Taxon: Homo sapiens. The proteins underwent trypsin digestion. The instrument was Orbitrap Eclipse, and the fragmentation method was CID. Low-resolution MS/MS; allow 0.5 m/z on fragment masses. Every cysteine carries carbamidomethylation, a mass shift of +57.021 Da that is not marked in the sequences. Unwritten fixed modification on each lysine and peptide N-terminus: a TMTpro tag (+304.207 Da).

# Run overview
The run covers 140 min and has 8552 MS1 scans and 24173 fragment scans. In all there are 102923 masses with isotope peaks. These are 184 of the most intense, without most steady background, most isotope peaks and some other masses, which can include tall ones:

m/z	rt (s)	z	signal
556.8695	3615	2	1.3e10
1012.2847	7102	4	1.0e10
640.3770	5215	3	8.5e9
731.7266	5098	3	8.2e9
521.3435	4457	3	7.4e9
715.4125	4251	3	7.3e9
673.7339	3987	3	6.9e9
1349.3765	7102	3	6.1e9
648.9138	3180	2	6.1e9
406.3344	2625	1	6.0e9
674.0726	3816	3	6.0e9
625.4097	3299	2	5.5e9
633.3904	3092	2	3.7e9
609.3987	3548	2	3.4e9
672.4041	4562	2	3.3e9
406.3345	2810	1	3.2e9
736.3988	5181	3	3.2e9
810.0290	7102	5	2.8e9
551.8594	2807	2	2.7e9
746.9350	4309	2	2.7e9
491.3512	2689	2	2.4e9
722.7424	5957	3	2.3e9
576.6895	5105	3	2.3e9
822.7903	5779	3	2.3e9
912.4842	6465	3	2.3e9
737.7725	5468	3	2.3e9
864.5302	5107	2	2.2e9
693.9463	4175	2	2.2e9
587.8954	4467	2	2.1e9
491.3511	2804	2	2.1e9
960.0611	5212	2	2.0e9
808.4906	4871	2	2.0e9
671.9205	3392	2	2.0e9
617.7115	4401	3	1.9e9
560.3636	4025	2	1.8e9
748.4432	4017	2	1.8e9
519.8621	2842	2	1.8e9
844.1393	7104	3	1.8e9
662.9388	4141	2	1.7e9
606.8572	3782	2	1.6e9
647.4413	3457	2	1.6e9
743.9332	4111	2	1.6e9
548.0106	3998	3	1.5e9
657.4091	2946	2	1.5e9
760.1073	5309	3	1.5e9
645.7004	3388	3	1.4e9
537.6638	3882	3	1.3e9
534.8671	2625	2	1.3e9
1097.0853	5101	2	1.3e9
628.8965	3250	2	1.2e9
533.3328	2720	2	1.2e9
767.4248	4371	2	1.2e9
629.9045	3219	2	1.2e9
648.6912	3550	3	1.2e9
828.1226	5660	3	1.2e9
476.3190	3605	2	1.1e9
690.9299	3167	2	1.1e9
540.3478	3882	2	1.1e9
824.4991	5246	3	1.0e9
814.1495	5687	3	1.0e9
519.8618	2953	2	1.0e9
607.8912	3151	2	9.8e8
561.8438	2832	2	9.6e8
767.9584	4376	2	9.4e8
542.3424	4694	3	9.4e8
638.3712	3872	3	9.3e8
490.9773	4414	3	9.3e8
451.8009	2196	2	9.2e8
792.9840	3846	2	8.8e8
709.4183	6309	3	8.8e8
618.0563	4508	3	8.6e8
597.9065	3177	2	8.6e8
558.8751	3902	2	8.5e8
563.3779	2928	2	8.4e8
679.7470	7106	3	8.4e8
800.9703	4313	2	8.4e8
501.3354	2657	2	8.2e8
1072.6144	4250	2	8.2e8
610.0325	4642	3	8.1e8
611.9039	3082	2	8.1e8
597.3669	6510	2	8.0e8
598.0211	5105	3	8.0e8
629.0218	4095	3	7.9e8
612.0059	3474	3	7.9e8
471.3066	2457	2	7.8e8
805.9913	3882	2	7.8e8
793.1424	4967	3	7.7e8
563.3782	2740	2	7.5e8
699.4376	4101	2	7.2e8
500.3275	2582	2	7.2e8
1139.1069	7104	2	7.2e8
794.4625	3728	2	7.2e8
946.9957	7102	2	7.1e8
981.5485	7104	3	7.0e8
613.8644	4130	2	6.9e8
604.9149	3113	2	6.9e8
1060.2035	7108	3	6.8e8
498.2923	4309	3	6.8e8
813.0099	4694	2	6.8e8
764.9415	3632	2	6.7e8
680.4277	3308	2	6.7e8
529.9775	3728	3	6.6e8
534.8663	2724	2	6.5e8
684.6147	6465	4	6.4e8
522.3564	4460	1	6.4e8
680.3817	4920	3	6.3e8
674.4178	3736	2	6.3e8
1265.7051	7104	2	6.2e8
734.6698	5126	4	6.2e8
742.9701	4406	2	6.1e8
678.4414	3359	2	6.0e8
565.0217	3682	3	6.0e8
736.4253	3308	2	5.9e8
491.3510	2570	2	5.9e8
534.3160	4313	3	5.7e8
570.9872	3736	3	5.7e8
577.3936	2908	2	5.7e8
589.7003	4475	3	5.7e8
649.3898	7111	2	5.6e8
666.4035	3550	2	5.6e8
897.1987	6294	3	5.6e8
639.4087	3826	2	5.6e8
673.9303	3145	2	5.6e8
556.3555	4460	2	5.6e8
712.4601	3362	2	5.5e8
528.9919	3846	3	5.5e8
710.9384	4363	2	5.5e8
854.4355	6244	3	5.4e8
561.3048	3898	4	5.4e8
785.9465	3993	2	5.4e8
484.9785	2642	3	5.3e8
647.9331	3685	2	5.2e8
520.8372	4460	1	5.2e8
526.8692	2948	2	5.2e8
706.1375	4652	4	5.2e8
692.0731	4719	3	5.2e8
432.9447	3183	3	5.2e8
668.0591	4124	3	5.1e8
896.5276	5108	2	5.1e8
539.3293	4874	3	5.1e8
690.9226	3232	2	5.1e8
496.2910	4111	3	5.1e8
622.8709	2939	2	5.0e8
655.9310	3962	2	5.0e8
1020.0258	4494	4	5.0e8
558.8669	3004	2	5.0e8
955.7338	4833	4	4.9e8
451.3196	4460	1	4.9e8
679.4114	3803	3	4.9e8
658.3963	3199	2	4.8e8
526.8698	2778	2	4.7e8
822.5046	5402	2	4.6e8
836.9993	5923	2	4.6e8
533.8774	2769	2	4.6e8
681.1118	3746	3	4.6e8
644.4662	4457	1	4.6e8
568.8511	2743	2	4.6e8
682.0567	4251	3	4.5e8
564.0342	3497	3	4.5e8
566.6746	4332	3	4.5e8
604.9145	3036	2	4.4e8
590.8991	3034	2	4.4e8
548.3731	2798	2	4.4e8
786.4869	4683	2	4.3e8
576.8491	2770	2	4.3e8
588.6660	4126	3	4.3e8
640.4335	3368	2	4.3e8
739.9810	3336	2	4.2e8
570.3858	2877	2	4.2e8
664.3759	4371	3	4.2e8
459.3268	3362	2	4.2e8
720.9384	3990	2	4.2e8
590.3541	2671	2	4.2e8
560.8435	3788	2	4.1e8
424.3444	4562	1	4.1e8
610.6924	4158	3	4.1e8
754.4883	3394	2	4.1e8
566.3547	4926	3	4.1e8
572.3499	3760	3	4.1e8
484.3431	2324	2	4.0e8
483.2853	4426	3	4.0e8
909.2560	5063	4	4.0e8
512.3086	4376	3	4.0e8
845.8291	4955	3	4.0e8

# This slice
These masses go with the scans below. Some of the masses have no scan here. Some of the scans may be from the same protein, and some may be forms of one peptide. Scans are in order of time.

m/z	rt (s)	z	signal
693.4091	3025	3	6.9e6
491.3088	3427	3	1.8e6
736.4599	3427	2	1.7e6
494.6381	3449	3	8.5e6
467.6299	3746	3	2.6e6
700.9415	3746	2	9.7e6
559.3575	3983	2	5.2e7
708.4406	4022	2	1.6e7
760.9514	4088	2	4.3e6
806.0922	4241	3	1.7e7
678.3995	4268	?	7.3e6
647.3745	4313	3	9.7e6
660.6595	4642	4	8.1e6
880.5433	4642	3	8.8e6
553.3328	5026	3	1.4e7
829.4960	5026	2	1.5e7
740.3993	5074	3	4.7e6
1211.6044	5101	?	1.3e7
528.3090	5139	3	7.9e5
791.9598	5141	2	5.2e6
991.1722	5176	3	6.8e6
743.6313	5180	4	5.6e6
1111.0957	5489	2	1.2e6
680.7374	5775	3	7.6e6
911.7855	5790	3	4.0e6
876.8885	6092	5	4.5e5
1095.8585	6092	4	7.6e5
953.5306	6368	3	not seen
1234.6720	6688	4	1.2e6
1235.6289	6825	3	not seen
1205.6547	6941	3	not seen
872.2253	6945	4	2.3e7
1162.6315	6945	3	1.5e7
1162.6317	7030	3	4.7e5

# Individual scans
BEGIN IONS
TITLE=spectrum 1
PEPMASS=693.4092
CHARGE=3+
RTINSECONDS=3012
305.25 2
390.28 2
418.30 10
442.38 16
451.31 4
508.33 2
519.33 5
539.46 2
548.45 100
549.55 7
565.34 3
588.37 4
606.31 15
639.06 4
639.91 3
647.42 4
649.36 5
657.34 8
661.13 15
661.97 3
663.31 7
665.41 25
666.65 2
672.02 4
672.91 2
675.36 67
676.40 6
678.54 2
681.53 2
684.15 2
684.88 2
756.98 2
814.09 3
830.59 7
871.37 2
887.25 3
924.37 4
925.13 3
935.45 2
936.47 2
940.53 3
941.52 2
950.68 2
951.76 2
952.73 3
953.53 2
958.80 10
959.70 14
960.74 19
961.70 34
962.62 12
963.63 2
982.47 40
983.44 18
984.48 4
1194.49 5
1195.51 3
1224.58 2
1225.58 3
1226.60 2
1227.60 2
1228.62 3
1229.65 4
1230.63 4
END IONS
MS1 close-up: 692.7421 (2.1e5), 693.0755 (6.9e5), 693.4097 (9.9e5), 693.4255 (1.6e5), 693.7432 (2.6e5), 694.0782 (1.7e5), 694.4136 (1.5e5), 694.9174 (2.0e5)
Interpreted peaks:
* 451.31 = y1
* 982.47 = y6
* 548.45 = y7^2
* 1194.49 = y8
* 418.30 = b1
* 565.34 = b2
* 390.28 = a1
* 1195.51 = y8 iso1
First choice: LFYRVLTSDVEK, probability 55%; else IFSNTDPDKK at M+1, probability 20%; else anything else, probability 25%
The fragments do not clearly separate these candidates.

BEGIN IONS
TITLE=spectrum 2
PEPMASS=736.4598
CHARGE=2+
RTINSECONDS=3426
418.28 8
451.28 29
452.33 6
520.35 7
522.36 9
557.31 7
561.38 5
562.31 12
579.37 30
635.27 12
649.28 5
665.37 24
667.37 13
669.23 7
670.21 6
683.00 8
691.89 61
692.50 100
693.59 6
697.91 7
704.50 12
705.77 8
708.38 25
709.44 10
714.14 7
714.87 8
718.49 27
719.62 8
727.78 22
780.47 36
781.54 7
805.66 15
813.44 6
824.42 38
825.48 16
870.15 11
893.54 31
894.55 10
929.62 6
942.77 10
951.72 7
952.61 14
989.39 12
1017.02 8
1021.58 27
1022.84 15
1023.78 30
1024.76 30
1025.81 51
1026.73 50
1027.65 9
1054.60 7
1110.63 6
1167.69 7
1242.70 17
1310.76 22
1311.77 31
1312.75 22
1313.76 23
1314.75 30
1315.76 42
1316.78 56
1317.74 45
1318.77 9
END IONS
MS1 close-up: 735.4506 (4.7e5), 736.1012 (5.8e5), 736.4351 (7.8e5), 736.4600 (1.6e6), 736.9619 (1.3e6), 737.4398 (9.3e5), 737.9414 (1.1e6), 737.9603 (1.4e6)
Interpreted peaks:
* 451.28 = y1
* 579.37 = y2
* 692.50 = y3
* 805.66 = y4
* 952.61 = y5
* 1110.63 = y7
* 520.35 = b3
* 667.37 = b4
* 780.47 = b5
* 893.54 = b6
* 1021.58 = b7
* 561.38 = y2-H2O
* 562.31 = y2-NH3
* 649.28 = b4-H2O
* 727.78 = p-H2O^2
* 452.33 = y1 iso1
* 693.59 = y3 iso1
* 781.54 = b5 iso1
* 894.55 = b6 iso1
First choice: GGTFIIQK, probability 99%

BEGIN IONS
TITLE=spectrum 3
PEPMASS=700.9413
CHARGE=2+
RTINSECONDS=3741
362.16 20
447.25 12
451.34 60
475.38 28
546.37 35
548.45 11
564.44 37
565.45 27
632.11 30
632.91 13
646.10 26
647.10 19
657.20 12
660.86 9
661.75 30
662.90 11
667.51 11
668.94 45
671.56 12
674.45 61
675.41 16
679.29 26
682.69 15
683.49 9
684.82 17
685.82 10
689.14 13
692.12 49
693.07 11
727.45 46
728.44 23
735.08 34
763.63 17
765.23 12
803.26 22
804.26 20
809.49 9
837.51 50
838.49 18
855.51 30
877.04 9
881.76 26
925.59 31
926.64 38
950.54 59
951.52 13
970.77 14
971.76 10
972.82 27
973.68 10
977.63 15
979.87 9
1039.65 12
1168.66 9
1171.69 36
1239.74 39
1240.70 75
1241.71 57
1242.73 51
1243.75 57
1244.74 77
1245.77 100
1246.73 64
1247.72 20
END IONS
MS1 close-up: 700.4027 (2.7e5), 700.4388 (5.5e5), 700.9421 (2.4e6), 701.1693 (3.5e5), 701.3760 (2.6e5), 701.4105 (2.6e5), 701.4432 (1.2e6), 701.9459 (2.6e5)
Interpreted peaks:
* 451.34 = y1
* 564.44 = y2
* 727.45 = y3
* 855.51 = y4
* 926.64 = y5
* 1039.65 = y6
* 362.16 = b1
* 475.38 = b2
* 546.37 = b3
* 674.45 = b4
* 837.51 = b5
* 950.54 = b6
* 447.25 = a2
* 809.49 = a5
* 692.12 = p-H2O^2
* 675.41 = b4 iso1
* 728.44 = y3 iso1
* 951.52 = b6 iso1
First choice: GLAQYLK, probability 99%

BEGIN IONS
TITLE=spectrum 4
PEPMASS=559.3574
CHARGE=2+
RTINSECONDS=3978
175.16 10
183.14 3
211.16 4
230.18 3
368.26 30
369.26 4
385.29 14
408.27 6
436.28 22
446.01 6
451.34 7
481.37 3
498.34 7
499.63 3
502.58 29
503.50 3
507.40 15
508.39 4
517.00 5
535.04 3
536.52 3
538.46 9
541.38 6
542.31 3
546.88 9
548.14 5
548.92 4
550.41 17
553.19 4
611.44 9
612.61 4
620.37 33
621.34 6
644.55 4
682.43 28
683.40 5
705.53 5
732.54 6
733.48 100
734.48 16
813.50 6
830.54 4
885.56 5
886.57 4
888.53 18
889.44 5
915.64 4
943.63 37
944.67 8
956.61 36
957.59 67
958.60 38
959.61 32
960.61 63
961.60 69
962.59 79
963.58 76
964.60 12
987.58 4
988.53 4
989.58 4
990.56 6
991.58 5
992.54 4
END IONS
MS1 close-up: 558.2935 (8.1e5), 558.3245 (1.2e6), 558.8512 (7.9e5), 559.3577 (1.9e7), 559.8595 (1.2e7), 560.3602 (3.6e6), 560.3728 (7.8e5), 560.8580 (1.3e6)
Interpreted peaks:
* 175.16 = y1
* 385.29 = y3
* 498.34 = y4
* 611.44 = y5
* 682.43 = y6
* 436.28 = b1
* 507.40 = b2
* 620.37 = b3
* 733.48 = b4
* 830.54 = b5
* 943.63 = b6
* 368.26 = y3-NH3
* 481.37 = y4-NH3
* 408.27 = a1
* 705.53 = a4
* 915.64 = a6
* 550.41 = p-H2O^2
* 369.26 = y3-NH3 iso1
* 508.39 = b2 iso1
* 612.61 = y5 iso1
* 621.34 = b3 iso1
* 683.40 = y6 iso1
* 734.48 = b4 iso1
* 944.67 = b6 iso1
First choice: MALLPIR, probability 99%

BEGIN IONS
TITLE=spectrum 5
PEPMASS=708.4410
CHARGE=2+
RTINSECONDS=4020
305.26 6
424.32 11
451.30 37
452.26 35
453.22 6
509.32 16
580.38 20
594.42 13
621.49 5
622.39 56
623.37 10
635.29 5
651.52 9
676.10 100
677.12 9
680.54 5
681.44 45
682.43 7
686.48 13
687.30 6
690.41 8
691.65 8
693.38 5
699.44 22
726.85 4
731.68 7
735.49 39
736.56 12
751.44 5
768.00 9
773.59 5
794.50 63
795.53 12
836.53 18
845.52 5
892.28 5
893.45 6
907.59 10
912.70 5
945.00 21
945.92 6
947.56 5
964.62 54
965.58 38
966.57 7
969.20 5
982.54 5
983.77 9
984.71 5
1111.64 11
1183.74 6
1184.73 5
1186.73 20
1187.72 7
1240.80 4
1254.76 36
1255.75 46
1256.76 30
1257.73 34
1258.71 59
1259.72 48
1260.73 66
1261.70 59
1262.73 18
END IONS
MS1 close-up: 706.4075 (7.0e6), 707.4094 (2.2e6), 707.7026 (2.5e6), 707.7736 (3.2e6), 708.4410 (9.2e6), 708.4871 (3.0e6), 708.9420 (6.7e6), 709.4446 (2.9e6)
Interpreted peaks:
* 451.30 = y1
* 580.38 = y2
* 681.44 = y3
* 794.50 = y4
* 907.59 = y5
* 964.62 = y6
* 509.32 = b2
* 622.39 = b3
* 735.49 = b4
* 836.53 = b5
* 424.32 = a1
* 594.42 = a3
* 699.44 = p-H2O^2
* 623.37 = b3 iso1
* 682.43 = y3 iso1
* 736.56 = b4 iso1
* 795.53 = y4 iso1
First choice: FGILTEK, probability 99%

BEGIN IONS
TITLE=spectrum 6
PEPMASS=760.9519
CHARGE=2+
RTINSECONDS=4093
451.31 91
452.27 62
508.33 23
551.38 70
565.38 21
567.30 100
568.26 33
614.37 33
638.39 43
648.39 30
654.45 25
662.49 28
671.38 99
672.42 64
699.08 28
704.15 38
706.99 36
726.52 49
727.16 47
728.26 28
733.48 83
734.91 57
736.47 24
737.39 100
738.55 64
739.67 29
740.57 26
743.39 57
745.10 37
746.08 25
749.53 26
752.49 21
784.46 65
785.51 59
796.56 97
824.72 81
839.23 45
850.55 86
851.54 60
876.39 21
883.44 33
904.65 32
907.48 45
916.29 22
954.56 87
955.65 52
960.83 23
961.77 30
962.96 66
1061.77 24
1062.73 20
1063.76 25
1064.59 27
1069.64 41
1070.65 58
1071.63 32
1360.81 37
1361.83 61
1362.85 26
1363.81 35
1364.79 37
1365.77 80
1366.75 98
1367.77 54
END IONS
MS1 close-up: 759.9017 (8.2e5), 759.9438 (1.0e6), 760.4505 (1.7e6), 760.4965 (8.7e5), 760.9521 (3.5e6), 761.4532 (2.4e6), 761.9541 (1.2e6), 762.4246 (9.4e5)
Interpreted peaks:
* 451.31 = y1
* 614.37 = y2
* 671.38 = y3
* 784.46 = y4
* 883.44 = y5
* 954.56 = y6
* 1069.64 = y7
* 567.30 = b2
* 638.39 = b3
* 737.39 = b4
* 850.55 = b5
* 907.48 = b6
* 1070.65 = b7
* 654.45 = y3-NH3
* 568.26 = b2 iso1
* 851.54 = b5 iso1
* 955.65 = y6 iso1
* 1071.63 = b7 iso1
First choice: FDAVIGYK, probability 99%

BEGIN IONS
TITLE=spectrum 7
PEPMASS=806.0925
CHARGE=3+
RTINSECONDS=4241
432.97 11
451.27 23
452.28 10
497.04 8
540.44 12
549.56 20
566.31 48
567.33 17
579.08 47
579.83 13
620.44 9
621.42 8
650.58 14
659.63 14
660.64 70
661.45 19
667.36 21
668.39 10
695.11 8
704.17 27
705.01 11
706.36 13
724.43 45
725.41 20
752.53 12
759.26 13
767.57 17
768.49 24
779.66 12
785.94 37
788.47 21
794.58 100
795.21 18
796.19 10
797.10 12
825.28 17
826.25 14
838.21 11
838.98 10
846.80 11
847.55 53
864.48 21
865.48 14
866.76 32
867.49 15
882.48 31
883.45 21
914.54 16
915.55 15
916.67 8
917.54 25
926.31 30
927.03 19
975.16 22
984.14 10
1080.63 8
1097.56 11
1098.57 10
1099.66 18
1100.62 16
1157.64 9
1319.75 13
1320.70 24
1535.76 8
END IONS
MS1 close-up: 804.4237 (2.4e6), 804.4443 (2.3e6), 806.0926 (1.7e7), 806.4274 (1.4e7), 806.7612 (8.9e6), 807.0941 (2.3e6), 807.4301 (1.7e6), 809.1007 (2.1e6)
Interpreted peaks:
* 451.27 = y1
* 566.31 = y2
* 667.36 = y3
* 724.43 = y4
* 882.48 = y6
* 1097.56 = y8
* 549.56 = y8^2
* 659.63 = y10^2
* 620.44 = b3
* 914.54 = b5
* 1099.66 = b7
* 579.08 = b8^2
* 1319.75 = b9
* 660.64 = b9^2
* 704.17 = b10^2
* 846.80 = b13^2
* 926.31 = b15^2
* 706.36 = y4-H2O
* 864.48 = y6-H2O
* 497.04 = y7-H2O^2
* 540.44 = y8-H2O^2
* 866.76 = b14-H2O^2
* 825.28 = y13^2 or y5
* 567.33 = y2 iso1
* 668.39 = y3 iso1
* 725.41 = y4 iso1
* 883.45 = y6 iso1
* 1098.57 = y8 iso1
* 1100.62 = b7 iso1
First choice: TLTFFGQGYSQGTGTDK, probability 99%

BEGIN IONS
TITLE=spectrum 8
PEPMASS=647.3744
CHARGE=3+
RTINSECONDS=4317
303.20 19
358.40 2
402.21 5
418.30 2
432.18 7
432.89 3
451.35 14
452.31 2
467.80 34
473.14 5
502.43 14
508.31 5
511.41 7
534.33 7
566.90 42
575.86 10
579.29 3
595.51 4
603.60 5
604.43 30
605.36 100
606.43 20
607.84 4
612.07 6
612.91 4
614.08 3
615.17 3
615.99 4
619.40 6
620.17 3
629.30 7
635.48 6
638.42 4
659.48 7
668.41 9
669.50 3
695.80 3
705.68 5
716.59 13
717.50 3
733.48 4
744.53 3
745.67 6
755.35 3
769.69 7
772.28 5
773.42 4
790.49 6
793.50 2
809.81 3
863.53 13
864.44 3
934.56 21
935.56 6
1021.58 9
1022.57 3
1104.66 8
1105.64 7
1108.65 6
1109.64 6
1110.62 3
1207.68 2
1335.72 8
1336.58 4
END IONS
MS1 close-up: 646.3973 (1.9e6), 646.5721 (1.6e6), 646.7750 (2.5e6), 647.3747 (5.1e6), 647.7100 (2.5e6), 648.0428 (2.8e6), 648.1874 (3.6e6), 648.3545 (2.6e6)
Interpreted peaks:
* 451.35 = y1
* 508.31 = y2
* 605.36 = y3
* 303.20 = y3^2
* 733.48 = y4
* 790.49 = y5
* 418.30 = b1
* 863.53 = b5
* 934.56 = b6
* 467.80 = b6^2
* 1021.58 = b7
* 511.41 = b7^2
* 575.86 = b8^2
* 1207.68 = b9
* 1335.72 = b10
* 668.41 = b10^2
* 502.43 = b7-H2O^2
* 566.90 = b8-H2O^2
* 716.59 = b4 or b11^2
* 452.31 = y1 iso1
* 606.43 = y3 iso1
* 864.44 = b5 iso1
* 935.56 = b6 iso1
* 1022.57 = b7 iso1
* 1336.58 = b10 iso1
First choice: LANLFASEGQPGK, probability 99%

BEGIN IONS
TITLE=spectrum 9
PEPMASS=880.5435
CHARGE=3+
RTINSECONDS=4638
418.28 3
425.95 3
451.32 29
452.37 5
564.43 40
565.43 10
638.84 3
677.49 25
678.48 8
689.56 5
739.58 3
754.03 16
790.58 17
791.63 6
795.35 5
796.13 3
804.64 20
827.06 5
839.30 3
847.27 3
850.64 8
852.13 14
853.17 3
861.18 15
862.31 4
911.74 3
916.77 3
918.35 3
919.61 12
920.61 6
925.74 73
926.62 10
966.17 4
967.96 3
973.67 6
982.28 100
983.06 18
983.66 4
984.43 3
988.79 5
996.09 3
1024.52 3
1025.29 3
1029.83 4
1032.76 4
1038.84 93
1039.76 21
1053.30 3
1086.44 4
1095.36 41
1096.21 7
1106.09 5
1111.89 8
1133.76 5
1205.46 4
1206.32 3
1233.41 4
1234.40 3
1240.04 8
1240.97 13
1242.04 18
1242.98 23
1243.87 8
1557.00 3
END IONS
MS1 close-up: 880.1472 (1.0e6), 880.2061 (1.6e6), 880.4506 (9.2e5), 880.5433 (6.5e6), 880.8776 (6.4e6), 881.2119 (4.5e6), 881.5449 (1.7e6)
Interpreted peaks:
* 451.32 = y1
* 564.43 = y2
* 677.49 = y3
* 790.58 = y4
* 919.61 = y5
* 1032.76 = y6
* 1133.76 = y7
* 739.58 = y10^2
* 1111.89 = y14^2
* 418.28 = b1
* 850.64 = b2
* 425.95 = b2^2
* 689.56 = b7^2
* 754.03 = b8^2
* 804.64 = b9^2
* 861.18 = b10^2
* 925.74 = b11^2
* 982.28 = b12^2
* 1038.84 = b13^2
* 1095.36 = b14^2
* 852.13 = b10-H2O^2
* 452.37 = y1 iso1
* 565.43 = y2 iso1
* 678.48 = y3 iso1
* 791.63 = y4 iso1
* 920.61 = y5 iso1
First choice: IKPSQNTETLELLLK, probability 99%

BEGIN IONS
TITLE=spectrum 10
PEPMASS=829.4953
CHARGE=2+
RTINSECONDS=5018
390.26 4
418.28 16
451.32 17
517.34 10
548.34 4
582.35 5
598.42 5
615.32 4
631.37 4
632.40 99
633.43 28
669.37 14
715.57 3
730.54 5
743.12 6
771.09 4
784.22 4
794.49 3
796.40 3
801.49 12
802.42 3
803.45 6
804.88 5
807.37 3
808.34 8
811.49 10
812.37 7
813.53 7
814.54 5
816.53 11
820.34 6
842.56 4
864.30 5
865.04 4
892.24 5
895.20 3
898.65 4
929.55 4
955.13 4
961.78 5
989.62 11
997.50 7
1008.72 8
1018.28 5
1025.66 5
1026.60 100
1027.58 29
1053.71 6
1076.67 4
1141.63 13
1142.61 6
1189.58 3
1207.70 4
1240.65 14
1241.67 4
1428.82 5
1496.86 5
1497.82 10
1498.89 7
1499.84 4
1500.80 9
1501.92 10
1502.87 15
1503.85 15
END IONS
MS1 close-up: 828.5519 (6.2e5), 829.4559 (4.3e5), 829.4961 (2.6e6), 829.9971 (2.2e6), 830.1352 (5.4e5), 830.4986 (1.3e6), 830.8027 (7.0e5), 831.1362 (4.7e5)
Interpreted peaks:
* 451.32 = y1
* 582.35 = y2
* 669.37 = y3
* 816.53 = y4
* 929.55 = y5
* 1026.60 = y6
* 1141.63 = y7
* 1240.65 = y8
* 418.28 = b1
* 517.34 = b2
* 632.40 = b3
* 842.56 = b5
* 989.62 = b6
* 1076.67 = b7
* 1207.70 = b8
* 1189.58 = b8-H2O
* 390.26 = a1
* 633.43 = b3 iso1
* 1027.58 = y6 iso1
* 1142.61 = y7 iso1
* 1241.67 = y8 iso1
First choice: LVDPLFSMK, probability 99%

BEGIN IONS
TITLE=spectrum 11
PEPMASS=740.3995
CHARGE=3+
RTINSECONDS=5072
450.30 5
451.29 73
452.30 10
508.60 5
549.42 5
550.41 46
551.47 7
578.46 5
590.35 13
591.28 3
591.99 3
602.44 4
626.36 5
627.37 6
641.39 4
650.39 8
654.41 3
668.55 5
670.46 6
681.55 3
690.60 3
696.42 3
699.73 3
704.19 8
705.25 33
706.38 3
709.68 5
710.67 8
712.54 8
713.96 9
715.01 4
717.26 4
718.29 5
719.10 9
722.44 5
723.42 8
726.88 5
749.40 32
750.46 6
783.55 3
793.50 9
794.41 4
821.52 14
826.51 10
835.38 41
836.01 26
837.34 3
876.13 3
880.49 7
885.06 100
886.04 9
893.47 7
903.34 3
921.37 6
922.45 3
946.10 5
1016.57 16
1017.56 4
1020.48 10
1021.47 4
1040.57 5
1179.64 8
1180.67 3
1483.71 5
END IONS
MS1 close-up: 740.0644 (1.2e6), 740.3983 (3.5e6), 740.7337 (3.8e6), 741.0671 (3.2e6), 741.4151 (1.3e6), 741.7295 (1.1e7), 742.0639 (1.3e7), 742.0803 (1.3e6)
Interpreted peaks:
* 451.29 = y1
* 550.41 = y2
* 793.50 = y4
* 880.49 = y5
* 1040.57 = y6
* 602.44 = y7^2
* 650.39 = b3
* 749.40 = b4
* 1016.57 = b7
* 1179.64 = b8
* 590.35 = b8^2
* 670.46 = b9^2
* 713.96 = b10^2
* 1483.71 = b11
* 835.38 = b12^2
* 885.06 = b13^2
* 826.51 = b12-H2O^2
* 452.30 = y1 iso1
* 551.47 = y2 iso1
* 750.46 = b4 iso1
* 794.41 = y4 iso1
* 1017.56 = b7 iso1
* 1180.67 = b8 iso1
First choice: VMDVPGLYCSGWVK, probability 99%

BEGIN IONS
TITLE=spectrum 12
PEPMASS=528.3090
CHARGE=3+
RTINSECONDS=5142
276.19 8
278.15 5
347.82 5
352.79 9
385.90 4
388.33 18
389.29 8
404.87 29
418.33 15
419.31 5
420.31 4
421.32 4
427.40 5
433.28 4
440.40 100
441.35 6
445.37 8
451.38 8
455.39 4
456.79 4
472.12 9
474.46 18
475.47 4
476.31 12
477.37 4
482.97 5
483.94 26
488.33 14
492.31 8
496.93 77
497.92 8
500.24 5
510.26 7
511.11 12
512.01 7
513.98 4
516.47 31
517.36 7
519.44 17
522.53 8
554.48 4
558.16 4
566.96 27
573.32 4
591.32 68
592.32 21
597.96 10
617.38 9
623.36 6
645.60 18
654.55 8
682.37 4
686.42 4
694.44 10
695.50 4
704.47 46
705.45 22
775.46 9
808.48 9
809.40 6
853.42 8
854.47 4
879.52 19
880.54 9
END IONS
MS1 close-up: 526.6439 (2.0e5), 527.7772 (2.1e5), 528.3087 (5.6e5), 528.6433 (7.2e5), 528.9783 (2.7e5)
Interpreted peaks:
* 276.19 = y2
* 389.29 = y3
* 476.31 = y4
* 591.32 = y5
* 704.47 = y6
* 352.79 = y6^2
* 775.46 = y7
* 388.33 = y7^2
* 445.37 = y8^2
* 418.33 = b1
* 694.44 = b3
* 808.48 = b4
* 879.52 = b5
* 440.40 = b5^2
* 496.93 = b6^2
* 554.48 = b7^2
* 597.96 = b8^2
* 573.32 = y5-H2O
* 686.42 = y6-H2O
* 645.60 = b9-H2O^2
* 419.31 = b1 iso1
* 477.37 = y4 iso1
* 592.32 = y5 iso1
* 695.50 = b3 iso1
* 705.45 = y6 iso1
* 809.40 = b4 iso1
* 880.54 = b5 iso1
First choice: IIYNAIDSLTR, probability 99%

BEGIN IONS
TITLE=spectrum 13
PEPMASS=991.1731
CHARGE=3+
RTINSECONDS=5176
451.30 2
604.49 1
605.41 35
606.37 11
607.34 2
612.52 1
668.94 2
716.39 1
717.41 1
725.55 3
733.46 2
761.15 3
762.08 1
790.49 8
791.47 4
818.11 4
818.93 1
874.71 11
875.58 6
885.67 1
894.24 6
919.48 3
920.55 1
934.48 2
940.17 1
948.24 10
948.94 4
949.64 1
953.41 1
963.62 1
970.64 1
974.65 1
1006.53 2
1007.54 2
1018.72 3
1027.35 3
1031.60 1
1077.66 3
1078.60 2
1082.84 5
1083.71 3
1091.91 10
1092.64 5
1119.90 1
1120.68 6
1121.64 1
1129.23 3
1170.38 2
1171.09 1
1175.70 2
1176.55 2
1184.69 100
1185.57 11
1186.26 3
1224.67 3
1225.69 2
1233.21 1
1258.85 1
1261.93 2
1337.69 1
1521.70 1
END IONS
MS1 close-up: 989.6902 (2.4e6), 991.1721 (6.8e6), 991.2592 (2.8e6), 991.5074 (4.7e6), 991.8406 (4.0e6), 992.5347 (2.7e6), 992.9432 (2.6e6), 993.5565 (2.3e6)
Relative to scan 8, this peptide measures about 1031.40 Da heavier. The peaks in common include that scan's y1, y3, y4 and y5. Moved by the same mass, divided by the ion's charge: that scan's b7^2 to 1027.35 (b15^2 here), b8^2 to 1091.91 (b16^2 here).
Interpreted peaks:
* 451.30 = y1
* 605.41 = y3
* 733.46 = y4
* 790.49 = y5
* 919.48 = y6
* 1006.53 = y7
* 1077.66 = y8
* 1224.67 = y9
* 725.55 = b9^2
* 761.15 = b10^2
* 818.11 = b11^2
* 874.71 = b12^2
* 948.24 = b13^2
* 1027.35 = b15^2
* 1091.91 = b16^2
* 606.37 = y3 iso1
* 791.47 = y5 iso1
* 920.55 = y6 iso1
* 1007.54 = y7 iso1
* 1078.60 = y8 iso1
* 1225.69 = y9 iso1
First choice: CHDFQCALLANLFASEGQPGK, probability 99%

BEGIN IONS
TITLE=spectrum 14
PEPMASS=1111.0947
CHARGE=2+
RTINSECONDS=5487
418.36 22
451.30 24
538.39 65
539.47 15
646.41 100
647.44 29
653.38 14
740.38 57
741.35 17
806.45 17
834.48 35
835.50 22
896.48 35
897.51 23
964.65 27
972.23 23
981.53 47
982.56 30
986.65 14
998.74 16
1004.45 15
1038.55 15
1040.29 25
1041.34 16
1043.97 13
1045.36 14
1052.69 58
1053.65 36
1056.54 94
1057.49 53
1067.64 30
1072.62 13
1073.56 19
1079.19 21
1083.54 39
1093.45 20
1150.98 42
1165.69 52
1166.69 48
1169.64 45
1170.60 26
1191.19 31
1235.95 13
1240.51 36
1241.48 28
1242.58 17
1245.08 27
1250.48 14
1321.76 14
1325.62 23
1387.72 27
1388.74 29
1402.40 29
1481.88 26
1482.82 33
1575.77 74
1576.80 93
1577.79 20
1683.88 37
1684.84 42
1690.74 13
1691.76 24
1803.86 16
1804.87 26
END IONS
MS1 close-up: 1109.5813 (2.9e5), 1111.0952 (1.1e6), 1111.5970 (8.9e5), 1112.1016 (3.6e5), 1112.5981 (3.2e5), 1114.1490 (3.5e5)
Interpreted peaks:
* 451.30 = y1
* 538.39 = y2
* 653.38 = y3
* 740.38 = y4
* 896.48 = y6
* 1056.54 = y7
* 1169.64 = y8
* 1240.51 = y9
* 1387.72 = y10
* 1575.77 = y12
* 1690.74 = y13
* 1803.86 = y14
* 418.36 = b1
* 646.41 = b3
* 834.48 = b5
* 981.53 = b6
* 1052.69 = b7
* 1165.69 = b8
* 1325.62 = b9
* 1481.88 = b11
* 1683.88 = b13
* 1038.55 = y7-H2O
* 806.45 = a5
* 539.47 = y2 iso1
* 647.44 = b3 iso1
* 741.35 = y4 iso1
* 835.50 = b5 iso1
* 897.51 = y6 iso1
* 982.56 = b6 iso1
* 1053.65 = b7 iso1
* 1057.49 = y7 iso1
* 1166.69 = b8 iso1
* 1170.60 = y8 iso1
* 1241.48 = y9 iso1
* 1684.84 = b13 iso1
First choice: ILDGMFAICGVSDSK, probability 99%

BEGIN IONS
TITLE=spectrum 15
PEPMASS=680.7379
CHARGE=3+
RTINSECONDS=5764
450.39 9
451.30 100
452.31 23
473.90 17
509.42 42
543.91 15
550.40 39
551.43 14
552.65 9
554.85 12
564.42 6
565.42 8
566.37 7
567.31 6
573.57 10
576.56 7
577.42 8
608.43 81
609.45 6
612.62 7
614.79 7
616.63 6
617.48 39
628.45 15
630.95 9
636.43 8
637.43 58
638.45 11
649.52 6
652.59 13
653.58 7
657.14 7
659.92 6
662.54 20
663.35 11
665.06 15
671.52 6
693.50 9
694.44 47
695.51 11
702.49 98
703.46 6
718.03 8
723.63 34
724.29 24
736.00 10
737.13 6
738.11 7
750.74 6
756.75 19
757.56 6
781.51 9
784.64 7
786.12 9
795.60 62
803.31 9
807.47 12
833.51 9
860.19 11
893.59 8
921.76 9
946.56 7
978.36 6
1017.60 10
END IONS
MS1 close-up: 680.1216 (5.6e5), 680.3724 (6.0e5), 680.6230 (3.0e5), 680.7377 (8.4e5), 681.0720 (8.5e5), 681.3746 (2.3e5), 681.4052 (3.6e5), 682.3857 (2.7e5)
Interpreted peaks:
* 451.30 = y1
* 637.43 = y2
* 694.44 = y3
* 807.47 = y4
* 649.52 = b4
* 833.51 = b6
* 946.56 = b7
* 473.90 = b7^2
* 1017.60 = b8
* 509.42 = b8^2
* 617.48 = b10^2
* 702.49 = b12^2
* 795.60 = b13^2
* 608.43 = b10-H2O^2
* 665.06 = b11-H2O^2
* 564.42 = a3
* 452.31 = y1 iso1
* 638.45 = y2 iso1
* 695.51 = y3 iso1
First choice: STVGALLASELGWK, probability 99%

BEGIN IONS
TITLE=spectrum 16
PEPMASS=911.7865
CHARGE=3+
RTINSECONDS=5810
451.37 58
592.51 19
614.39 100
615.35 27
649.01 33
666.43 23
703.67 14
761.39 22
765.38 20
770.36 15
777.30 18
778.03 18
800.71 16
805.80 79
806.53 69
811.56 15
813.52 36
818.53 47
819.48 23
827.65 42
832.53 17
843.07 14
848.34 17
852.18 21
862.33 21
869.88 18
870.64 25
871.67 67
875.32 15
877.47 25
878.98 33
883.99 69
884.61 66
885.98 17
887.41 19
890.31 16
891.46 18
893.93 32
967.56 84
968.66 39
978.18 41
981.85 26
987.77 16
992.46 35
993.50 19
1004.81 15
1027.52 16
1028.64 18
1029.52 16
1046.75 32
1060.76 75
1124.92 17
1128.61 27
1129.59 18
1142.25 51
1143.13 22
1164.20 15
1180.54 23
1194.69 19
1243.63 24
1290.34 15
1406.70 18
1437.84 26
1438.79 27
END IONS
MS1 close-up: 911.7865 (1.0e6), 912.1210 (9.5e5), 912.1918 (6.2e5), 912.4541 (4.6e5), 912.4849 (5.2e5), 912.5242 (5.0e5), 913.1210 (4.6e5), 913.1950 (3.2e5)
Interpreted peaks:
* 451.37 = y1
* 614.39 = y2
* 761.39 = y3
* 818.53 = y4
* 992.46 = y6
* 1180.54 = y8
* 666.43 = b3
* 813.52 = b4
* 1128.61 = b7
* 1243.63 = b8
* 1406.70 = b9
* 777.30 = b10^2
* 805.80 = b11^2
* 871.67 = b12^2
* 1060.76 = b16^2
* 1142.25 = b17^2
* 978.18 = b15-H2O^2
* 615.35 = y2 iso1
* 819.48 = y4 iso1
* 993.50 = y6 iso1
* 1129.59 = b7 iso1
First choice: TFIFSDLDYM(+15.99)GMSSGFYK, probability 98%

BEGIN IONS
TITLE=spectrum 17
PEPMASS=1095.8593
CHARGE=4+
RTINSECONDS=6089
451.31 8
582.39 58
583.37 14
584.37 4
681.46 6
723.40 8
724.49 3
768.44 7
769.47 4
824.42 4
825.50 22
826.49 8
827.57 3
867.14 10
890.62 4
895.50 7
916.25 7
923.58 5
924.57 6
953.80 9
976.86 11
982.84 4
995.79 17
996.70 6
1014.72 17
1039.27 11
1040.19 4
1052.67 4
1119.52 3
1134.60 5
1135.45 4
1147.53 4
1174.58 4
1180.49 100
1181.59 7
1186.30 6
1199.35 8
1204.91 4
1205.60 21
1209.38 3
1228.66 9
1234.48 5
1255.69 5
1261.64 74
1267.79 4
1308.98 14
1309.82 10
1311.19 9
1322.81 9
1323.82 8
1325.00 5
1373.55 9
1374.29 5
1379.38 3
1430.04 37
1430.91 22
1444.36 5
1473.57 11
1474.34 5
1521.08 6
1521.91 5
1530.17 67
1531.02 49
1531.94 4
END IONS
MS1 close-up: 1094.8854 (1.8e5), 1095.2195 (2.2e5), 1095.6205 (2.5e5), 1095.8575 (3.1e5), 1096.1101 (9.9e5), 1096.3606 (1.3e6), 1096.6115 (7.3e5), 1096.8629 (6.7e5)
Interpreted peaks:
* 451.31 = y1
* 582.39 = y2
* 681.46 = y3
* 768.44 = y4
* 825.50 = y5
* 924.57 = y6
* 1322.81 = y10
* 824.42 = b5
* 895.50 = b6
* 1134.60 = b9
* 890.62 = b15^2
* 995.79 = b17^2
* 1039.27 = b18^2
* 1308.98 = b23^2
* 1373.55 = b24^2
* 1430.04 = b25^2
* 1473.57 = b26^2
* 1530.17 = b27^2
* 1180.49 = y32-H2O^3
* 583.37 = y2 iso1
* 769.47 = y4 iso1
* 826.49 = y5 iso1
* 1135.45 = b9 iso1
* 1323.82 = y10 iso1
First choice: N(+0.98)SFGLAPAAPLQVHAPLSPNQTVEISLPLSTVGSVMK, probability 90%

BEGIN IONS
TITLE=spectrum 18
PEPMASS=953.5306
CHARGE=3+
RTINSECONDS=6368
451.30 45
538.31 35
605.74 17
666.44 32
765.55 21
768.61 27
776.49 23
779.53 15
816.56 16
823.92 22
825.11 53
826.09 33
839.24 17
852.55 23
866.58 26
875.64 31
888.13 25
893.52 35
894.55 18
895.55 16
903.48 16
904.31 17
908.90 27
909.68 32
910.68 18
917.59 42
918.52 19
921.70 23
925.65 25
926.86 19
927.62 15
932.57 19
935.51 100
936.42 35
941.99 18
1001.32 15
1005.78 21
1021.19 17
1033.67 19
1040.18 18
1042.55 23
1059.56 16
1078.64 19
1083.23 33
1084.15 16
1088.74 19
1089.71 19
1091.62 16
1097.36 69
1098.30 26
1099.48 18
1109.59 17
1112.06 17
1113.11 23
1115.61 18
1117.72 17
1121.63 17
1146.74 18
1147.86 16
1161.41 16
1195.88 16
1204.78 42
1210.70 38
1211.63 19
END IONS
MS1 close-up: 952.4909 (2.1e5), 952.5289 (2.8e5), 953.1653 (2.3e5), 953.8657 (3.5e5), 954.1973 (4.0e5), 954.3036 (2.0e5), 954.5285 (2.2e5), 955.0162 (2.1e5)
Interpreted peaks:
* 451.30 = y1
* 538.31 = y2
* 666.44 = y3
* 779.53 = y4
* 893.52 = y5
* 1109.59 = y7
* 1210.70 = y8
* 1146.74 = b9
* 768.61 = b12^2
* 825.11 = b13^2
* 875.64 = b14^2
* 1097.36 = b18^2
* 1204.78 = b20^2
* 1091.62 = y7-H2O
* 866.58 = b14-H2O^2
* 894.55 = y5 iso1
* 1147.86 = b9 iso1
* 1211.63 = y8 iso1
First choice: SGILAAESIFNQLTSENLQSK, probability 99%

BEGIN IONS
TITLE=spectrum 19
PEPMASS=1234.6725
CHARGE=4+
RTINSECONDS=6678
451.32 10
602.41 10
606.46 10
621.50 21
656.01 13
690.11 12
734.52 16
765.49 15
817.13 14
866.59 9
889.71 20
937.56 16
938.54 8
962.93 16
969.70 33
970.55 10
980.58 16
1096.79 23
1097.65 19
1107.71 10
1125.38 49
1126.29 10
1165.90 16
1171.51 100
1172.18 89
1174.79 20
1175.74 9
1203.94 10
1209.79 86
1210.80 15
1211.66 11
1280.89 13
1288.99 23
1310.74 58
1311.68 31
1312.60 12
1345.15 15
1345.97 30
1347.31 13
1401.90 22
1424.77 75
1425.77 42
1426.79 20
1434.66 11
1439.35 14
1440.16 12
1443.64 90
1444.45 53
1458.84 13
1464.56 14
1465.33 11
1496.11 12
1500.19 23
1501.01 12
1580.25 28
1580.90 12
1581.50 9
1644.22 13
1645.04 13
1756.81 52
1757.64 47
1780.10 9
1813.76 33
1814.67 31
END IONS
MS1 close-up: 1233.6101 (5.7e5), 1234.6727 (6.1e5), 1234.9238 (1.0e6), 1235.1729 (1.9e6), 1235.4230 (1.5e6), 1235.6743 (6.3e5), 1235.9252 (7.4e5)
Interpreted peaks:
* 451.32 = y1
* 621.50 = y3
* 734.52 = y4
* 1107.71 = y7
* 690.11 = y9^2
* 1125.38 = y17^2
* 1174.79 = y18^2
* 1288.99 = y20^2
* 1345.15 = y21^2
* 1443.64 = y23^2
* 962.93 = y23^3
* 1500.19 = y24^2
* 1580.25 = y25^2
* 1644.22 = y26^2
* 1756.81 = y28^2
* 1813.76 = y29^2
* 1209.79 = y29^3
* 602.41 = b3
* 765.49 = b4
* 866.59 = b5
* 937.56 = b6
* 1310.74 = b10
* 1424.77 = b11
* 889.71 = b14^2
* 969.70 = b15^2
* 1171.51 = y28^3 or b19-H2O^2
* 938.54 = b6 iso1
* 1311.68 = b10 iso1
* 1425.77 = b11 iso1
First choice: LALYTACGGVNPQQCLPVLLDVGTNNEELLRDPLYIGLK, probability 99%

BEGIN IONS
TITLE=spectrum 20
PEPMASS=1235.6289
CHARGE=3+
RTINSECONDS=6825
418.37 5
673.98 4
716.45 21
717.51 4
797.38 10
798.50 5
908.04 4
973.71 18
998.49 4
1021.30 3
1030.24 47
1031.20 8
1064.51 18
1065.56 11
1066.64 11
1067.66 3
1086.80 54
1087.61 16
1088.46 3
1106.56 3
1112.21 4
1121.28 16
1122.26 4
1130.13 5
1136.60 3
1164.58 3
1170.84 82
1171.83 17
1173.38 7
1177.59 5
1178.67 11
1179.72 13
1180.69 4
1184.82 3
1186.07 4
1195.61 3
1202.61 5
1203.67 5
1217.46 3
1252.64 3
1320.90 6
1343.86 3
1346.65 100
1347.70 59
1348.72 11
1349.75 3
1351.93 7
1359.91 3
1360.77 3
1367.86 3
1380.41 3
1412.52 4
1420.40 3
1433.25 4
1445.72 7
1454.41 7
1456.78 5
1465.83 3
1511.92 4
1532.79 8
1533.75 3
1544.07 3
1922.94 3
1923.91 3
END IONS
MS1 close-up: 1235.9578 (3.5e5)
Interpreted peaks:
* 797.38 = y6
* 1064.51 = y9
* 1178.67 = y10
* 1346.65 = y12
* 673.98 = y12^2
* 1445.72 = y13
* 1532.79 = y14
* 418.37 = b1
* 716.45 = b5
* 1252.64 = b10
* 1351.93 = b11
* 1511.92 = b12
* 973.71 = b16^2
* 1030.24 = b17^2
* 1086.80 = b18^2
* 1130.13 = b19^2
* 1179.72 = b20^2
* 1320.90 = b23^2
* 1454.41 = b26^2
* 1121.28 = b19-H2O^2
* 1170.84 = b20-H2O^2
* 717.51 = b5 iso1
* 798.50 = y6 iso1
* 1065.56 = y9 iso1
* 1347.70 = y12 iso1
* 1533.75 = y14 iso1
First choice: LGPGSPPGVWVCSTDMLLSVPANPGISWDSFR at M+1, probability 90%

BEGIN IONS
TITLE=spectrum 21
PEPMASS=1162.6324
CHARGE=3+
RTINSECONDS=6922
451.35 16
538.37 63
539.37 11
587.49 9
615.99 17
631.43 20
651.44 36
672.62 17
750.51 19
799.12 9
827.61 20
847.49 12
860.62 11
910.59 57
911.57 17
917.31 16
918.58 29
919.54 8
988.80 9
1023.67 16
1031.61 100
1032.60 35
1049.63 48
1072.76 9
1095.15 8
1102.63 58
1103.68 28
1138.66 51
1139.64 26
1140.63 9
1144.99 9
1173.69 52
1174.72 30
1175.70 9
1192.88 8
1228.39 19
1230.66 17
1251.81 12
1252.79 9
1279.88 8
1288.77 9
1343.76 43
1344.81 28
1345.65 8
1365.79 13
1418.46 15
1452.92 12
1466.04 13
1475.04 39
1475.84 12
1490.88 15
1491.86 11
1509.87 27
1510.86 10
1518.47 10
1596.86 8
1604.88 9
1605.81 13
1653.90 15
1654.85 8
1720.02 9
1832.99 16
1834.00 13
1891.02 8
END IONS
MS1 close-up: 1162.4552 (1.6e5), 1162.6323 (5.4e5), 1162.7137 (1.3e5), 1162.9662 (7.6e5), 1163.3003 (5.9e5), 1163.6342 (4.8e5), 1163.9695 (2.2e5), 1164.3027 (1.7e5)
Interpreted peaks:
* 451.35 = y1
* 538.37 = y2
* 651.44 = y3
* 750.51 = y4
* 910.59 = y5
* 1023.67 = y6
* 1138.66 = y7
* 1251.81 = y8
* 1365.79 = y9
* 1452.92 = y10
* 1509.87 = y11
* 1596.86 = y12
* 799.12 = y12^2
* 1653.90 = y13
* 827.61 = y13^2
* 1192.88 = y20^2
* 1228.39 = y21^2
* 631.43 = b3
* 847.49 = b5
* 918.58 = b6
* 1031.61 = b7
* 1102.63 = b8
* 1173.69 = b9
* 587.49 = b9^2
* 1230.66 = b10
* 615.99 = b10^2
* 1343.76 = b11
* 1490.88 = b12
* 1604.88 = b13
* 1720.02 = b14
* 860.62 = b14^2
* 1832.99 = b15
* 917.31 = b15^2
* 1288.77 = b23^2
* 1418.46 = b25^2
* 1475.04 = b26^2
* 1518.47 = b27^2
* 1279.88 = b23-H2O^2
* 539.37 = y2 iso1
* 911.57 = y5 iso1
* 919.54 = b6 iso1
* 1032.60 = b7 iso1
* 1103.68 = b8 iso1
* 1139.64 = y7 iso1
* 1252.79 = y8 iso1
* 1344.81 = b11 iso1
* 1510.86 = y11 iso1
* 1654.85 = y13 iso1
* 1834.00 = b15 iso1
First choice: NLVSEAIAAGIFNDLGSGSNIDLCVISK, probability 99%

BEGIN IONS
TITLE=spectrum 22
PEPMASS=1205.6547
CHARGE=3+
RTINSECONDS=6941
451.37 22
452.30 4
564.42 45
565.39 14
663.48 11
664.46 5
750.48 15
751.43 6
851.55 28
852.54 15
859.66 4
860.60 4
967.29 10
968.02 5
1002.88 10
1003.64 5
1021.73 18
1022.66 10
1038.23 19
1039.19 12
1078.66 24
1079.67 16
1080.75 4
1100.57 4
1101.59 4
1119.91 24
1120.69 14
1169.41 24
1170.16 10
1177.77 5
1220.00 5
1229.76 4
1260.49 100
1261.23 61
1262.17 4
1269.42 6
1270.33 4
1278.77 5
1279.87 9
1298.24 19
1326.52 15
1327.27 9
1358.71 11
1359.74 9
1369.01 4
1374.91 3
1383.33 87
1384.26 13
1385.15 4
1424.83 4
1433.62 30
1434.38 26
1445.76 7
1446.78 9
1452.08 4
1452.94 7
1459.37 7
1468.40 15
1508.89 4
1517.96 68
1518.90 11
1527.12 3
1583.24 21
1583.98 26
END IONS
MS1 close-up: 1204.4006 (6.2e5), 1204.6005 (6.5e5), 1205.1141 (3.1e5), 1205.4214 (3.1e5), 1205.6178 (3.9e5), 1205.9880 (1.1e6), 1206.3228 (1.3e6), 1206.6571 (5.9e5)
Interpreted peaks:
* 451.37 = y1
* 564.42 = y2
* 663.48 = y3
* 750.48 = y4
* 851.55 = y5
* 1021.73 = y7
* 1078.66 = y8
* 1177.77 = y9
* 1278.77 = y10
* 1517.96 = y25^2
* 1100.57 = b6
* 1229.76 = b7
* 1358.71 = b8
* 1445.76 = b9
* 967.29 = b13^2
* 1002.88 = b14^2
* 1038.23 = b15^2
* 1169.41 = b17^2
* 1269.42 = b19^2
* 1326.52 = b21^2
* 1433.62 = b23^2
* 1583.24 = b26^2
* 1508.89 = y25-H2O^2
* 1260.49 = b19-H2O^2
* 452.30 = y1 iso1
* 565.39 = y2 iso1
* 664.46 = y3 iso1
* 751.43 = y4 iso1
* 852.54 = y5 iso1
* 1022.66 = y7 iso1
* 1079.67 = y8 iso1
* 1101.59 = b6 iso1
* 1359.74 = b8 iso1
First choice: YLYENLEESPVQYAAYVTVGGITSVIK, probability 99%

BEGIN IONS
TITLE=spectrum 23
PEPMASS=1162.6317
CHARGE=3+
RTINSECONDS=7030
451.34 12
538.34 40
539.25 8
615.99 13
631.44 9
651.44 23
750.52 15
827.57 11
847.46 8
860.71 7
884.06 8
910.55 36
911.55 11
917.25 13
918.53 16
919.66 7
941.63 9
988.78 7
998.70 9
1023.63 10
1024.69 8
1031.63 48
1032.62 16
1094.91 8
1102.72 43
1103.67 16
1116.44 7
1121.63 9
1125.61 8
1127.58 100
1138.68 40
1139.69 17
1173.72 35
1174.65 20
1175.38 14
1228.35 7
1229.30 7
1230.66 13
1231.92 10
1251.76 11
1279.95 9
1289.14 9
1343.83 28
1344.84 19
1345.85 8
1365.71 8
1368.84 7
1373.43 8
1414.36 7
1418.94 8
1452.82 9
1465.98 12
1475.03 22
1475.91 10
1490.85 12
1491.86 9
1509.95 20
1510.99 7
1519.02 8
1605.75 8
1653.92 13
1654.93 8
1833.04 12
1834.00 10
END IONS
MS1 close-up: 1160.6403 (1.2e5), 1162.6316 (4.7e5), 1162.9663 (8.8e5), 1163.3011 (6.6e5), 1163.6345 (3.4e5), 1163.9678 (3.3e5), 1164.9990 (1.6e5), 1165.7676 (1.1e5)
The same precursor as scan 21, but 2 min later. Recurring here: scan 21's y6, y7, y8, y9, y10, y13, y13^2 and y21^2.
Interpreted peaks:
* 451.34 = y1
* 538.34 = y2
* 651.44 = y3
* 750.52 = y4
* 910.55 = y5
* 1023.63 = y6
* 1138.68 = y7
* 1251.76 = y8
* 1365.71 = y9
* 1452.82 = y10
* 1653.92 = y13
* 827.57 = y13^2
* 884.06 = y14^2
* 941.63 = y15^2
* 998.70 = y16^2
* 1228.35 = y21^2
* 631.44 = b3
* 847.46 = b5
* 918.53 = b6
* 1031.63 = b7
* 1102.72 = b8
* 1173.72 = b9
* 1230.66 = b10
* 615.99 = b10^2
* 1343.83 = b11
* 1490.85 = b12
* 860.71 = b14^2
* 1833.04 = b15
* 917.25 = b15^2
* 1289.14 = b23^2
* 1368.84 = b24^2
* 1475.03 = b26^2
* 1121.63 = y7-NH3
* 1279.95 = b23-H2O^2
* 1465.98 = b26-H2O^2
* 539.25 = y2 iso1
* 911.55 = y5 iso1
* 919.66 = b6 iso1
* 1024.69 = y6 iso1
* 1032.62 = b7 iso1
* 1103.67 = b8 iso1
* 1139.69 = y7 iso1
* 1344.84 = b11 iso1
* 1654.93 = y13 iso1
* 1834.00 = b15 iso1
First choice: NLVSEAIAAGIFNDLGSGSNIDLCVISK, probability 99%

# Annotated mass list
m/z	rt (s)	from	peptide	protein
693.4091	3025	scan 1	LFYRVLTSDVEK (uncertain)	ME3, if the peptide is right
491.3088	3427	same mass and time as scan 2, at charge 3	GGTFIIQK	C11orf54
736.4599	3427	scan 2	GGTFIIQK	C11orf54
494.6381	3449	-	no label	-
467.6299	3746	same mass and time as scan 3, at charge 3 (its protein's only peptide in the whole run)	GLAQYLK	TCEAL2 (rests on one peptide)
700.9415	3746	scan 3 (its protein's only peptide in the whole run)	GLAQYLK	TCEAL2 (rests on one peptide)
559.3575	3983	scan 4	MALLPIR	ARPC3
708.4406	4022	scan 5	FGILTEK	ETFDH
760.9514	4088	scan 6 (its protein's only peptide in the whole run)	FDAVIGYK	HSD17B11 (rests on one peptide)
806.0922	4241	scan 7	TLTFFGQGYSQGTGTDK	SCCPDH
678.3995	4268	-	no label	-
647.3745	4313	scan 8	LANLFASEGQPGK	C11orf54
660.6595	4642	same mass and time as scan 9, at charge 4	IKPSQNTETLELLLK	MTPAP
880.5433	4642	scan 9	IKPSQNTETLELLLK	MTPAP
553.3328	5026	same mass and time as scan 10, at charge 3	LVDPLFSMK	GNPDA2
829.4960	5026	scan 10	LVDPLFSMK	GNPDA2
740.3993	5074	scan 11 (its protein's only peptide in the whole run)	VMDVPGLYCSGWVK	FDXR (rests on one peptide)
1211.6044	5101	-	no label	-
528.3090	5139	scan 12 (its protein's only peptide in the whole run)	IIYNAIDSLTR	GNAZ (rests on one peptide)
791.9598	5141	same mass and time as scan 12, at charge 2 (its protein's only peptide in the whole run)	IIYNAIDSLTR	GNAZ (rests on one peptide)
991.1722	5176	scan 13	CHDFQCALLANLFASEGQPGK	C11orf54
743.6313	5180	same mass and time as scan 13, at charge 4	CHDFQCALLANLFASEGQPGK	C11orf54
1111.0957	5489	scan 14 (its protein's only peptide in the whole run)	ILDGMFAICGVSDSK	HARS1 (rests on one peptide)
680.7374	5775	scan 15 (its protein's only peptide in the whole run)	STVGALLASELGWK	IDNK (rests on one peptide)
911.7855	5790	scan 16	TFIFSDLDYM(+15.99)GMSSGFYK	WARS1
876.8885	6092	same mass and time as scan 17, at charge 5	N(+0.98)SFGLAPAAPLQVHAPLSPNQTVEISLPLSTVGSVMK	AP1B1
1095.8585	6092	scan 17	N(+0.98)SFGLAPAAPLQVHAPLSPNQTVEISLPLSTVGSVMK	AP1B1
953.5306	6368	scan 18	SGILAAESIFNQLTSENLQSK	ETFDH
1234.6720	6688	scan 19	LALYTACGGVNPQQCLPVLLDVGTNNEELLRDPLYIGLK	ME3
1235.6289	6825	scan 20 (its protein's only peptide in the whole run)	LGPGSPPGVWVCSTDMLLSVPANPGISWDSFR at M+1	FCSK (rests on one peptide)
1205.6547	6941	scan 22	YLYENLEESPVQYAAYVTVGGITSVIK	SCCPDH
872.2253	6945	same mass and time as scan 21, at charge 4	NLVSEAIAAGIFNDLGSGSNIDLCVISK	PSMB7
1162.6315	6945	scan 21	NLVSEAIAAGIFNDLGSGSNIDLCVISK	PSMB7
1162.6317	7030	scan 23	NLVSEAIAAGIFNDLGSGSNIDLCVISK	PSMB7

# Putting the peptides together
- Scans 2, 8 and 13: 3 peptides of Ester hydrolase C11orf54 (C11orf54, Q9H0W9). These scans cover residues 149-169 and 204-211 of its 315 residues.
- Scans 5 and 18: 2 peptides of Electron transfer flavoprotein-ubiquinone oxidoreductase, mitochondrial (ETFDH, Q16134). These scans cover residues 147-153 and 406-426 of its 617 residues.
- Scans 7 and 22: 2 peptides of Saccharopine dehydrogenase-like oxidoreductase (SCCPDH, Q8NBX0). These scans cover residues 262-288 and 337-353 of its 429 residues.